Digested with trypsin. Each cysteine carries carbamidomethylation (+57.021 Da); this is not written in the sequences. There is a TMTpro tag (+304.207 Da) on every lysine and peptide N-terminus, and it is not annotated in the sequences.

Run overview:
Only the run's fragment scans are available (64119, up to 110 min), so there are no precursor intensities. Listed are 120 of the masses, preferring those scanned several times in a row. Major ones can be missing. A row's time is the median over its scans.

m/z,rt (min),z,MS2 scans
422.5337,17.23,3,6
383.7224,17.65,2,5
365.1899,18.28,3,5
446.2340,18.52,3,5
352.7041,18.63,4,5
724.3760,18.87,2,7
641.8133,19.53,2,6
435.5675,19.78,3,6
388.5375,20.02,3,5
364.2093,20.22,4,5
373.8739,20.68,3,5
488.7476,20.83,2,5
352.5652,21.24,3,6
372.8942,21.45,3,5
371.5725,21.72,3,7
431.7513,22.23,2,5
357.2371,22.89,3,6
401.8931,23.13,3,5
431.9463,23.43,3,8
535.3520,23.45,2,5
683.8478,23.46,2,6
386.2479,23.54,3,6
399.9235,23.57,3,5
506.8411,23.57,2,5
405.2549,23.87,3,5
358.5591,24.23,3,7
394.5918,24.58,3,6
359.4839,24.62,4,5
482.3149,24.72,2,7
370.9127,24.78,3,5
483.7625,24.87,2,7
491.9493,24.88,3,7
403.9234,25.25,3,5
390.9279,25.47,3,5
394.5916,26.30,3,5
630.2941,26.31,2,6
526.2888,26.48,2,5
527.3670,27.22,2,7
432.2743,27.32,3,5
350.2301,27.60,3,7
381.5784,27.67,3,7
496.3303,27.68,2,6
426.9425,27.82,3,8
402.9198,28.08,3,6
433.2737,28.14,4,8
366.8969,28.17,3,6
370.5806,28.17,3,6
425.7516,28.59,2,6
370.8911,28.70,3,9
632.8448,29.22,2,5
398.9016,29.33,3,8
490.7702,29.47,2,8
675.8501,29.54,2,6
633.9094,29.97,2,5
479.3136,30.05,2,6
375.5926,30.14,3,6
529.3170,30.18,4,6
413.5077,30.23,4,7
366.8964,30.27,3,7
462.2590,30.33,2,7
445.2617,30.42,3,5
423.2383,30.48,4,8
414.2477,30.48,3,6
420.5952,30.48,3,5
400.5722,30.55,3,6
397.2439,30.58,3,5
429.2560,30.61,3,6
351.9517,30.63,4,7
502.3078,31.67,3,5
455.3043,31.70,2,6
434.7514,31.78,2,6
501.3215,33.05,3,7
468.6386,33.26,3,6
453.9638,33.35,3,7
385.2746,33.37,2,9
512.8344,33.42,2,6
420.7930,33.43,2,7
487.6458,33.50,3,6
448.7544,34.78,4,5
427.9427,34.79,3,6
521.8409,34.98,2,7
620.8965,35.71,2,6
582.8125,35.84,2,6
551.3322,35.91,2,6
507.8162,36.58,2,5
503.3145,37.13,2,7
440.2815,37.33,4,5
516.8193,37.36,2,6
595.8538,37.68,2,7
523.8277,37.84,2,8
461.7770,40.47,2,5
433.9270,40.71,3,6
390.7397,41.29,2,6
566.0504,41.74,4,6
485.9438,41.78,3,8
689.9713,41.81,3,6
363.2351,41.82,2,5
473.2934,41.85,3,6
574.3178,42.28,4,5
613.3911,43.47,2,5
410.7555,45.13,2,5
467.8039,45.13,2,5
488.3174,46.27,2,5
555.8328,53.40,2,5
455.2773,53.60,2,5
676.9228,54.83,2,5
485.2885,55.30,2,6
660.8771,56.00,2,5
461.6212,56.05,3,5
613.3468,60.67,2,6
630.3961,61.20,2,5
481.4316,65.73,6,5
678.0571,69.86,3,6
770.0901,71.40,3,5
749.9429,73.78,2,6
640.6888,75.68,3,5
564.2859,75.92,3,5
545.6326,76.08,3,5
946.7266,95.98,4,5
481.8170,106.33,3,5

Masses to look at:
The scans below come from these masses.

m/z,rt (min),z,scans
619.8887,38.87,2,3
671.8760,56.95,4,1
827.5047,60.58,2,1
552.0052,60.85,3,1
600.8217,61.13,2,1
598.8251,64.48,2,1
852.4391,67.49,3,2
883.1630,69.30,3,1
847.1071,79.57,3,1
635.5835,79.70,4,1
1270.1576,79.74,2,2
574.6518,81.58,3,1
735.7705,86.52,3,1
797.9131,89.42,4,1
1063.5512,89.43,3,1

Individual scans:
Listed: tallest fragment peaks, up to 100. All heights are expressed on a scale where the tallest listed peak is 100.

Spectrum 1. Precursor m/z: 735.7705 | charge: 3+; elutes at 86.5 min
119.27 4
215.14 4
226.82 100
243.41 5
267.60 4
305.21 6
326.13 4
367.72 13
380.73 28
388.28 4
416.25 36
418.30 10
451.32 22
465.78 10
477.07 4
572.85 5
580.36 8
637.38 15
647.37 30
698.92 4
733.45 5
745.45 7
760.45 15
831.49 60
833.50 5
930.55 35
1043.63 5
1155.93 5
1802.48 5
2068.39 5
Ions assigned: 451.32 -> y1 +K, 580.36 -> y2 +E, 637.38 -> y3 +G, 367.72 -> y4^2 +P, 833.50 -> y5 +V, 418.30 -> b1 +L, 647.37 -> b3 +DN, 760.45 -> b4 +I, 831.49 -> b5 +A, 930.55 -> b6 +V, 1043.63 -> b7 +I, 215.14 -> int IT, 305.21 -> whole tag
Shortlist:
#1 LDNIAVITIDVPGEK | 99%

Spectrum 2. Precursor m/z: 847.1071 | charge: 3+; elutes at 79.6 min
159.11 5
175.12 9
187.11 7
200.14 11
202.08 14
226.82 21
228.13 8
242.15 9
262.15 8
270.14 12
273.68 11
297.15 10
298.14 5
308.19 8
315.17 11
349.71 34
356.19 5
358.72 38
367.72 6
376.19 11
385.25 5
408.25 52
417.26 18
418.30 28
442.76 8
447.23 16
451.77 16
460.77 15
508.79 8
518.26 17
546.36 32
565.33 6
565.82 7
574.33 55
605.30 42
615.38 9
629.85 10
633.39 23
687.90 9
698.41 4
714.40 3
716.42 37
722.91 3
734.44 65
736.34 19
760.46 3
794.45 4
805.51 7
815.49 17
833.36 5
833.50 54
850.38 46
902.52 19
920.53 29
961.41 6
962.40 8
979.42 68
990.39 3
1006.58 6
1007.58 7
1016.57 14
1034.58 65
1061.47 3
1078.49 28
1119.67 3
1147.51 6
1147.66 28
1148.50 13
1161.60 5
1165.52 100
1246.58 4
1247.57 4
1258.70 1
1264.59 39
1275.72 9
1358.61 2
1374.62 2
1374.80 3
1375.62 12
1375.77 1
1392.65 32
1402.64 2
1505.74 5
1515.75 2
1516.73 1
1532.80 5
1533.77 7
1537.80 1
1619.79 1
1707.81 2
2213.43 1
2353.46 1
Ions assigned: 175.12 -> y1 +R, 262.15 -> y2 +S, 376.19 -> y3 +N, 447.23 -> y4 +A, 518.26 -> y5 +A, 605.30 -> y6 +S, 736.34 -> y7 +M, 850.38 -> y8 +N, 979.42 -> y9 +E, 1078.49 -> y10 +V, 1165.52 -> y11 +S, 1264.59 -> y12 +V, 1392.65 -> y13 +Q, 1505.74 -> y14 +I, 1619.79 -> y15 +N, 418.30 -> b1 +L, 546.36 -> b2 +Q, 633.39 -> b3 +S, 734.44 -> b4 +T, 833.50 -> b5 +V, 920.53 -> b6 +S, 1034.58 -> b7 +N, 1147.66 -> b8 +I, 1275.72 -> b9 +Q, 833.36 -> y8-NH3, 961.41 -> y9-H2O, 962.40 -> y9-NH3, 1061.47 -> y10-NH3, 1147.51 -> y11-H2O, 1148.50 -> y11-NH3, 1246.58 -> y12-H2O, 1247.57 -> y12-NH3, 1375.62 -> y13-NH3, 615.38 -> b3-H2O, 716.42 -> b4-H2O, 815.49 -> b5-H2O, 902.52 -> b6-H2O, 1016.57 -> b7-H2O, 1258.70 -> b9-NH3, 805.51 -> a5, 1006.58 -> a7, 1119.67 -> a8, 159.11 -> int VS-CO, 187.11 -> int VS, 200.14 -> int NI-CO, 202.08 -> int SN, 228.13 -> int NI, 242.15 -> int IQ, 297.15 -> int SNI-H2O, 315.17 -> int SNI, 356.19 -> int NIQ
Shortlist:
#1 LQSTVSNIQVSVENMSAANSR | 99%

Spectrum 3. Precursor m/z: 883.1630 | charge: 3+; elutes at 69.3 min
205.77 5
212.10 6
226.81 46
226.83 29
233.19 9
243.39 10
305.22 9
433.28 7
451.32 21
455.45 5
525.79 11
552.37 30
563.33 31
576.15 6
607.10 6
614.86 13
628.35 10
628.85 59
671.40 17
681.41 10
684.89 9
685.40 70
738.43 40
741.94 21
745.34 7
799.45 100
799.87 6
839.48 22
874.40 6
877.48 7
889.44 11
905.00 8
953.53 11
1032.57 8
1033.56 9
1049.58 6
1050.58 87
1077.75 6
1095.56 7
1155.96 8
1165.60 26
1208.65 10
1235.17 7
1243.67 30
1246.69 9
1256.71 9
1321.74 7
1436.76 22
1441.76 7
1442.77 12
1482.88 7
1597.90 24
Ions assigned: 451.32 -> y1 +K, 552.37 -> y2 +T, 681.41 -> y3 +E, 738.43 -> y4 +G, 839.48 -> y5 +T, 953.53 -> y6 +N, 1050.58 -> y7 +P, 525.79 -> y7^2, 1165.60 -> y8 +D, 433.28 -> b1 +Q, 563.33 -> b4^2 +KME, 1256.71 -> b5 +M, 628.85 -> b5^2, 685.40 -> b6^2 +L, 1482.88 -> b7 +I, 741.94 -> b7^2, 1597.90 -> b8 +D, 799.45 -> b8^2, 905.00 -> b10^2 +PN, 1032.57 -> y7-H2O, 1033.56 -> y7-NH3, 877.48 -> p-NH3^3, 212.10 -> int PN, 305.22 -> whole tag
Shortlist:
#1 QKMEMLIDPNTGETK | 90%

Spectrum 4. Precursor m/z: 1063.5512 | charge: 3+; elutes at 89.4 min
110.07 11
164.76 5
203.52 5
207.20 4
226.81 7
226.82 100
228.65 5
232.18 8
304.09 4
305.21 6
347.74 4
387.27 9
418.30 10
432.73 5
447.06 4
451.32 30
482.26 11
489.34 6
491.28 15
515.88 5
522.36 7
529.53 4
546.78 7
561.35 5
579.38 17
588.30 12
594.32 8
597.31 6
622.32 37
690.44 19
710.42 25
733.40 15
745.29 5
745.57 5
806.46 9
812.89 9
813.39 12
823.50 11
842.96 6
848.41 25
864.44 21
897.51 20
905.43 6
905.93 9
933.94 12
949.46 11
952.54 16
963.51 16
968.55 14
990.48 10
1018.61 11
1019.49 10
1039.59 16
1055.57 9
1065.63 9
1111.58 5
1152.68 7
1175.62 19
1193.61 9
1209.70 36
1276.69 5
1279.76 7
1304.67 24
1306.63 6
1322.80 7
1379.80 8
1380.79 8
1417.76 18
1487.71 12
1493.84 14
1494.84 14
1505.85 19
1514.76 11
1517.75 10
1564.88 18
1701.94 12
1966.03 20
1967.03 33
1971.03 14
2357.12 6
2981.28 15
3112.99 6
Ions assigned: 387.27 -> y3 +LVR, 897.51 -> y8, 968.55 -> y9 +A, 1039.59 -> y10 +A, 1152.68 -> y11 +L, 1209.70 -> y12 +G, 1379.80 -> y14 +GI, 1493.84 -> y15 +N, 1564.88 -> y16 +A, 1701.94 -> y17 +H, 418.30 -> b1 +L, 489.34 -> b2 +A, 733.40 -> b4 +ED, 864.44 -> b5 +M, 963.51 -> b6 +V, 1193.61 -> b8 +ET, 1487.71 -> b10 +MY, 812.89 -> b11^2 +H, 848.41 -> b12^2 +A, 905.43 -> b13^2 +N, 933.94 -> b14^2 +G, 990.48 -> b15^2 +I, 842.96 -> y17-NH3^2, 1306.63 -> b9-H2O, 110.07 -> imm H, 305.21 -> whole tag, 813.39 -> b11^2 13C, 905.93 -> b13^2 13C, 1380.79 -> y14 13C, 1494.84 -> y15 13C
Shortlist:
#1 LAEDMVETMYHANGIGLAAPQVGELVR | 99%
Likely interfering peptide: GEMPETLLEIMQK (2+, m/z 1064.09): 451.32 -> y1, 491.28 -> b2, 579.38 -> y2, 622.32 -> b3, 710.42 -> y3, 823.50 -> y4, 949.46 -> b6, 952.54 -> y5, 1065.63 -> y6, 1175.62 -> b8, 1279.76 -> y8, 1304.67 -> b9, 1417.76 -> b10, 1505.85 -> y10

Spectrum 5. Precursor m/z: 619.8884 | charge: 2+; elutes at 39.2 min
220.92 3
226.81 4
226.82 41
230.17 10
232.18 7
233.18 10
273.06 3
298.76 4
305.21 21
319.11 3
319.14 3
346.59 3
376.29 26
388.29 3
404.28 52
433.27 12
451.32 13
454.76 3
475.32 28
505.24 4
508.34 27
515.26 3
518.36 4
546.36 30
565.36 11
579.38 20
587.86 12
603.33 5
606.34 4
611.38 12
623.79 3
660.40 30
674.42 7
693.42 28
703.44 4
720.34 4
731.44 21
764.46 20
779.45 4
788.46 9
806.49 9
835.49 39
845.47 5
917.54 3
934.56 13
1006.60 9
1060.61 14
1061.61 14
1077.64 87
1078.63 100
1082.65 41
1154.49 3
Ions assigned: 451.32 -> y1 +K, 508.34 -> y2 +G, 579.38 -> y3 +A, 693.42 -> y4 +N, 764.46 -> y5 +A, 835.49 -> y6 +A, 404.28 -> b1 +V, 475.32 -> b2 +A, 546.36 -> b3 +A, 660.40 -> b4 +N, 731.44 -> b5 +A, 788.46 -> b6 +G, 376.29 -> a1, 518.36 -> a3, 703.44 -> a5, 611.38 -> p-NH3^2, 305.21 -> whole tag
Shortlist:
#1 VAANAGK | 99%

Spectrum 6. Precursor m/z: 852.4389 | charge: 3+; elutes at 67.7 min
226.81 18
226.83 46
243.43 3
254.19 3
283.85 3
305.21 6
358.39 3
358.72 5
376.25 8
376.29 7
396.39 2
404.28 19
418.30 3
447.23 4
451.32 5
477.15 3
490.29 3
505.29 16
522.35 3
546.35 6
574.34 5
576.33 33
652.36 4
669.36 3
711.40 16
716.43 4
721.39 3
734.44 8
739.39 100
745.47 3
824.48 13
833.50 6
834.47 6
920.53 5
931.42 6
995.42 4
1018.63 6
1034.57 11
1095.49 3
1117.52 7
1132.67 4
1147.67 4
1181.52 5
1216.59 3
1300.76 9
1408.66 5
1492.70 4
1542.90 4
Compared with scan 2, the neutral mass is about 16.00 Da heavier. Recurring here: scan 2's b1, b2, b4, b5, b6, b7, b8 and y4. Moved by the same mass: scan 2's y9 to 995.42, y11 to 1181.52, y13 to 1408.66.
Ions assigned: 447.23 -> y4, 995.42 -> y9, 1181.52 -> y11 +SV, 1408.66 -> y13 +QV, 418.30 -> b1 +L, 546.35 -> b2 +Q, 734.44 -> b4 +ST, 833.50 -> b5 +V, 920.53 -> b6 +S, 1034.57 -> b7 +N, 1147.67 -> b8 +I, 931.42 -> y9-CH4SO, 1117.52 -> y11-CH4SO, 1216.59 -> y12-CH4SO, 716.43 -> b4-H2O, 1542.90 -> b12-H2O, 305.21 -> whole tag
Shortlist:
#1 LQSTVSNIQVSVENM[+15.9949]SAANSR | 99%

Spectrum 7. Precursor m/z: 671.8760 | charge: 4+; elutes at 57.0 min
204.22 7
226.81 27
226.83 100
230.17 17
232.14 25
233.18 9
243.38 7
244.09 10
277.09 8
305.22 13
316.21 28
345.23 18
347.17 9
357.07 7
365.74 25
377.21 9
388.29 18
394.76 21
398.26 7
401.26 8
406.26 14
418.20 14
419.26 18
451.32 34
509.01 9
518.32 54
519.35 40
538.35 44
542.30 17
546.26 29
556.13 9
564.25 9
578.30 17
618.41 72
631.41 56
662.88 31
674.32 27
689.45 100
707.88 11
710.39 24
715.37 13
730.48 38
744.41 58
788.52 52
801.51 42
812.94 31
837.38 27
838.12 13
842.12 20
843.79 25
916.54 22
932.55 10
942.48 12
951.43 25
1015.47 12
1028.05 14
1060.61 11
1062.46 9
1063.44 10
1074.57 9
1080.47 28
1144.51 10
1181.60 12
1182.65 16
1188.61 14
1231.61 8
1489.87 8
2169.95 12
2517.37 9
Ions assigned: 451.32 -> y1 +K, 538.35 -> y2 +S, 710.39 -> y4 +GN[+0.9840], 744.41 -> y8^2, 812.94 -> y9^2 +H, 542.30 -> y9^3, 419.26 -> b1 +N, 518.32 -> b2 +V, 631.41 -> b3 +I, 730.48 -> b4 +V, 801.51 -> b5 +A, 932.55 -> b6 +M, 1060.61 -> b7 +Q, 305.22 -> whole tag
Shortlist:
#1 NVIVAMQHTDKEGN[+0.9840]SK | 98%

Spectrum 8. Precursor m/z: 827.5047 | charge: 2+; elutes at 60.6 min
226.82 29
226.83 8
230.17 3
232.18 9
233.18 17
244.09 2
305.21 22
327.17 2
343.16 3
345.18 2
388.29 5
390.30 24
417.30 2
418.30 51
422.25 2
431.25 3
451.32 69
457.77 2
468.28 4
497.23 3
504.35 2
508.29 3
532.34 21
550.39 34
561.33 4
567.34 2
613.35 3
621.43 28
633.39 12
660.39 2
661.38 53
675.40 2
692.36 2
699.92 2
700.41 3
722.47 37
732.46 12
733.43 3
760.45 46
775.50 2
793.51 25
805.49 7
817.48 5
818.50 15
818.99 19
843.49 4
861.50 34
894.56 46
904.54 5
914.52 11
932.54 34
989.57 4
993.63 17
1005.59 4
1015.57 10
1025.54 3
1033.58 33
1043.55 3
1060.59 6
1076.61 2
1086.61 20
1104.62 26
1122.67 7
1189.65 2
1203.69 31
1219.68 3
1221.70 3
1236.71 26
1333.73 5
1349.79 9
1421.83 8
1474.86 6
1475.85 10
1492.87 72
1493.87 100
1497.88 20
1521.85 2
Ions assigned: 451.32 -> y1 +K, 550.39 -> y2 +V, 621.43 -> y3 +A, 722.47 -> y4 +T, 793.51 -> y5 +A, 894.56 -> y6 +T, 993.63 -> y7 +V, 1122.67 -> y8 +E, 1236.71 -> y9 +N, 418.30 -> b1 +I, 532.34 -> b2 +N, 661.38 -> b3 +E, 760.45 -> b4 +V, 861.50 -> b5 +T, 932.54 -> b6 +A, 1033.58 -> b7 +T, 1104.62 -> b8 +A, 1203.69 -> b9 +V, 775.50 -> y5-H2O, 1219.68 -> y9-NH3, 843.49 -> b5-H2O, 914.52 -> b6-H2O, 1015.57 -> b7-H2O, 1086.61 -> b8-H2O, 390.30 -> a1, 504.35 -> a2, 633.39 -> a3, 732.46 -> a4, 904.54 -> a6, 1005.59 -> a7, 818.50 -> p-H2O^2, 818.99 -> p-NH3^2, 244.09 -> int NE, 343.16 -> int NEV, 345.18 -> int TATA, 305.21 -> whole tag
Shortlist:
#1 INEVTATAVK | 99%

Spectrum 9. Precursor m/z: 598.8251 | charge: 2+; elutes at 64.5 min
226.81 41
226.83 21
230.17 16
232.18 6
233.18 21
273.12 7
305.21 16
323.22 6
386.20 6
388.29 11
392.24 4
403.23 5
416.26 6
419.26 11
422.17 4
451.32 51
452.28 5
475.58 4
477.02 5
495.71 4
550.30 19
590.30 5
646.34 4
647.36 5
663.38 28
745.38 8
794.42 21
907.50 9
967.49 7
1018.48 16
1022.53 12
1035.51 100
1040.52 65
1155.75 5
Ions assigned: 403.23 -> y3 +LDR, 647.36 -> y5 +LM, 419.26 -> b1 +N, 550.30 -> b2 +M, 663.38 -> b3 +L, 794.42 -> b4 +M, 907.50 -> b5 +L, 1022.53 -> b6 +D, 273.12 -> y2-NH3, 386.20 -> y3-NH3, 305.21 -> whole tag
Shortlist:
#1 NMLMLDR | 99%

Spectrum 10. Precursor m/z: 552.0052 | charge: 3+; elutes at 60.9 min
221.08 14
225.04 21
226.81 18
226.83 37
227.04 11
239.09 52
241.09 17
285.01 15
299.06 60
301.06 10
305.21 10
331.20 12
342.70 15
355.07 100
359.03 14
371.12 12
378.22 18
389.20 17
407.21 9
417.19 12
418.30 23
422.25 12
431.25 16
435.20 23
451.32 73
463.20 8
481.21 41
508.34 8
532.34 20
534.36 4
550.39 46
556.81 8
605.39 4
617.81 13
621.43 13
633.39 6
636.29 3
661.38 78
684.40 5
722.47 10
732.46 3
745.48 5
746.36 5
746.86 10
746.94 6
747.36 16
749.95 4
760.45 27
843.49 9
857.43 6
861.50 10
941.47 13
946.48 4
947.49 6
The same neutral mass as scan 8, at another charge and at about the same time. Recurring here: scan 8's b2, b3, b4, b5, y1, y2, y3 and y4.
Ions assigned: 451.32 -> y1 +K, 550.39 -> y2 +V, 621.43 -> y3 +A, 722.47 -> y4 +T, 418.30 -> b1 +I, 532.34 -> b2 +N, 661.38 -> b3 +E, 760.45 -> b4 +V, 861.50 -> b5 +T, 843.49 -> b5-H2O, 633.39 -> a3, 732.46 -> a4, 305.21 -> whole tag
Shortlist:
#1 INEVTATAVK | 99%

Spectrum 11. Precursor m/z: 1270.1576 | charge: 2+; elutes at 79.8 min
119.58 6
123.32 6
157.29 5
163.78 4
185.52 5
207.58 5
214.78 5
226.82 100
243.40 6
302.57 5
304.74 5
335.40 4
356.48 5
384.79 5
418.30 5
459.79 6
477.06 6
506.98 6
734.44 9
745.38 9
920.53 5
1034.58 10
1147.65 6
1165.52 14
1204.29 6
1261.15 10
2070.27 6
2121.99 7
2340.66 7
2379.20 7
Same neutral mass as scan 2, at another charge and at about the same time. Shared peaks include scan 2's b1, b4, b6, b7, b8 and y11.
Ions assigned: 1165.52 -> y11, 2121.99 -> y20, 418.30 -> b1 +L, 734.44 -> b4 +QST, 920.53 -> b6 +VS, 1034.58 -> b7 +N, 1147.65 -> b8 +I, 1261.15 -> p-H2O^2
Shortlist:
#1 LQSTVSNIQVSVENMSAANSR | 90%

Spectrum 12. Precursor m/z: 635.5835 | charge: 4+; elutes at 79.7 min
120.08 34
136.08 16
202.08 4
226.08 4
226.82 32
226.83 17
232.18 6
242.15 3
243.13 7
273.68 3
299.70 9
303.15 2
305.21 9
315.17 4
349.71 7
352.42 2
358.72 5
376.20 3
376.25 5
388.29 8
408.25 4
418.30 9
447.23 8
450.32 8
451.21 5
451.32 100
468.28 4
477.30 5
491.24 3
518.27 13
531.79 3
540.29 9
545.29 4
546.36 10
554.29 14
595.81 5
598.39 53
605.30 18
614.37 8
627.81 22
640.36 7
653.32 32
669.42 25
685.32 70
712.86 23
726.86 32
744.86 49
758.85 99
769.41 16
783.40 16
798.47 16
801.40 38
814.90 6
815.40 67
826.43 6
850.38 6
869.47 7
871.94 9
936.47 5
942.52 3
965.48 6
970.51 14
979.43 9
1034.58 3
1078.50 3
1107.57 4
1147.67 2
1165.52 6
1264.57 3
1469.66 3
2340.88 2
The same neutral mass as scan 11, at another charge and at about the same time. The peaks in common include that scan's b1, b7, b8 and y11.
Ions assigned: 376.20 -> y3 +NSR, 447.23 -> y4 +A, 518.27 -> y5 +A, 605.30 -> y6 +S, 303.15 -> y6^2, 850.38 -> y8 +NM, 979.43 -> y9 +E, 1078.50 -> y10 +V, 1165.52 -> y11 +S, 418.30 -> b1 +L, 546.36 -> b2 +Q, 1034.58 -> b7, 1147.67 -> b8 +I, 744.86 -> y14-NH3^2, 801.40 -> y15-H2O^2, 305.21 -> whole tag
Shortlist:
#1 LQSTVSNIQVSVENMSAANSR | 99%

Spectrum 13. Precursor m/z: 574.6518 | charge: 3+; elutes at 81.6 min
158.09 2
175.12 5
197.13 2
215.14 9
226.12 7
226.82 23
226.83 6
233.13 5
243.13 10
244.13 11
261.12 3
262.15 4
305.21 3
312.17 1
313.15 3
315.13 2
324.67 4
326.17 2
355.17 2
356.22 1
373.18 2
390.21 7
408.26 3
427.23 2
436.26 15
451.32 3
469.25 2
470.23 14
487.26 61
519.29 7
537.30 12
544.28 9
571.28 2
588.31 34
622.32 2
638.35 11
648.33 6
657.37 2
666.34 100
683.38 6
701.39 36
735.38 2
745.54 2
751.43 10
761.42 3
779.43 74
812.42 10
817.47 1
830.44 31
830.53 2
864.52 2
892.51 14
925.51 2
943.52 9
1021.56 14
Ions assigned: 175.12 -> y1 +R, 262.15 -> y2 +S, 390.21 -> y3 +Q, 487.26 -> y4 +P, 244.13 -> y4^2, 588.31 -> y5 +T, 701.39 -> y6 +L, 830.44 -> y7 +E, 943.52 -> y8 +L, 436.26 -> b1 +M, 537.30 -> b2 +T, 666.34 -> b3 +E, 779.43 -> b4 +L, 892.51 -> b5 +L, 1021.56 -> b6 +E, 158.09 -> y1-NH3, 373.18 -> y3-NH3, 469.25 -> y4-H2O, 470.23 -> y4-NH3, 571.28 -> y5-NH3, 683.38 -> y6-H2O, 812.42 -> y7-H2O, 925.51 -> y8-H2O, 519.29 -> b2-H2O, 648.33 -> b3-H2O, 761.42 -> b4-H2O, 408.26 -> a1, 638.35 -> a3, 751.43 -> a4, 864.52 -> a5, 197.13 -> int LT-H2O, 215.14 -> int LT, 226.12 -> int PQ, 243.13 -> int EL, 313.15 -> int PQS, 356.22 -> int ELL, 305.21 -> whole tag
Shortlist:
#1 MTELLELTPQSR | 99%

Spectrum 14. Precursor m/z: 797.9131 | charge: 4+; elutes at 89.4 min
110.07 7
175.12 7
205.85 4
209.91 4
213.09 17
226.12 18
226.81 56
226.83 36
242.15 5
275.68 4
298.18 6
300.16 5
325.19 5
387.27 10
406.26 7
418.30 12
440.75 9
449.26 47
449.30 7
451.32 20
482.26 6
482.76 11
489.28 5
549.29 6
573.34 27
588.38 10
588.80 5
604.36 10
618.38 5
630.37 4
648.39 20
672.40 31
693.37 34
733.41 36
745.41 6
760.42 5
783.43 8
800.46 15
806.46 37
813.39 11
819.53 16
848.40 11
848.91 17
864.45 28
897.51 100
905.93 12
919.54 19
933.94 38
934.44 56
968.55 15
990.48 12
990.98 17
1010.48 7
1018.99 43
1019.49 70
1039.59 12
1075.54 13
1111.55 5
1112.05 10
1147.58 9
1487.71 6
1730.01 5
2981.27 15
The same neutral mass as scan 4, in a different charge state and at about the same time. Shared peaks include scan 4's b10, b12^2, b14^2, b15^2, y3, y8, y9 and y10.
Ions assigned: 175.12 -> y1 +R, 387.27 -> y3 +LV, 573.34 -> y5 +GE, 672.40 -> y6 +V, 800.46 -> y7 +Q, 897.51 -> y8 +P, 449.26 -> y8^2, 968.55 -> y9 +A, 1039.59 -> y10 +A, 418.30 -> b1 +L, 618.38 -> b3 +AE, 733.41 -> b4 +D, 864.45 -> b5 +M, 1487.71 -> b10, 848.40 -> b12^2 +HA, 933.94 -> b14^2 +NG, 990.48 -> b15^2 +I, 1018.99 -> b16^2 +G, 1075.54 -> b17^2 +L, 783.43 -> y7-NH3, 440.75 -> y8-NH3^2, 1010.48 -> b16-NH3^2, 226.12 -> int PQ, 242.15 -> int GLA, 300.16 -> int GEL, 325.19 -> int PQV, 110.07 -> imm H, 848.91 -> b12^2 13C, 934.44 -> b14^2 13C, 990.98 -> b15^2 13C, 1019.49 -> b16^2 13C
Shortlist:
#1 LAEDMVETMYHANGIGLAAPQVGELVR | 99%

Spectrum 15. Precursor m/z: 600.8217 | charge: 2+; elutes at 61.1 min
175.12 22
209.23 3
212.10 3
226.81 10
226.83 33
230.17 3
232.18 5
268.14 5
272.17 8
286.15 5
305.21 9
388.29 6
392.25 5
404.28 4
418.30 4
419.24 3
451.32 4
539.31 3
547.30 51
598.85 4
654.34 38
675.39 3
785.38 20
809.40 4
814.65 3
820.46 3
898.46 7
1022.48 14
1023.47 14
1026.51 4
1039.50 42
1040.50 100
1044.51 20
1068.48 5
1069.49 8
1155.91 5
Ions assigned: 175.12 -> y1 +R, 547.30 -> y4 +MLQ, 809.40 -> y6 +FD, 392.25 -> b1 +S, 539.31 -> b2 +F, 654.34 -> b3 +D, 785.38 -> b4 +M, 898.46 -> b5 +L, 1026.51 -> b6 +Q, 286.15 -> y2-NH3, 305.21 -> whole tag
Shortlist:
#1 SFDMLQR | 99%

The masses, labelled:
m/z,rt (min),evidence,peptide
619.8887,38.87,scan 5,VAANAGK
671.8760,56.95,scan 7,NVIVAMQHTDKEGN[+0.9840]SK
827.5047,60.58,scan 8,INEVTATAVK
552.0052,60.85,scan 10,INEVTATAVK
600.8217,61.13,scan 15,SFDMLQR
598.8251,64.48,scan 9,NMLMLDR
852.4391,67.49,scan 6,LQSTVSNIQVSVENM[+15.9949]SAANSR
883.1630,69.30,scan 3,QKMEMLIDPNTGETK
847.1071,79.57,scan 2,LQSTVSNIQVSVENMSAANSR
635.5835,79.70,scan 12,LQSTVSNIQVSVENMSAANSR
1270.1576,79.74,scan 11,LQSTVSNIQVSVENMSAANSR
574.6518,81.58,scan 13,MTELLELTPQSR
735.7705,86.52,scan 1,LDNIAVITIDVPGEK
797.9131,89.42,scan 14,LAEDMVETMYHANGIGLAAPQVGELVR
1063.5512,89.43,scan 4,LAEDMVETMYHANGIGLAAPQVGELVR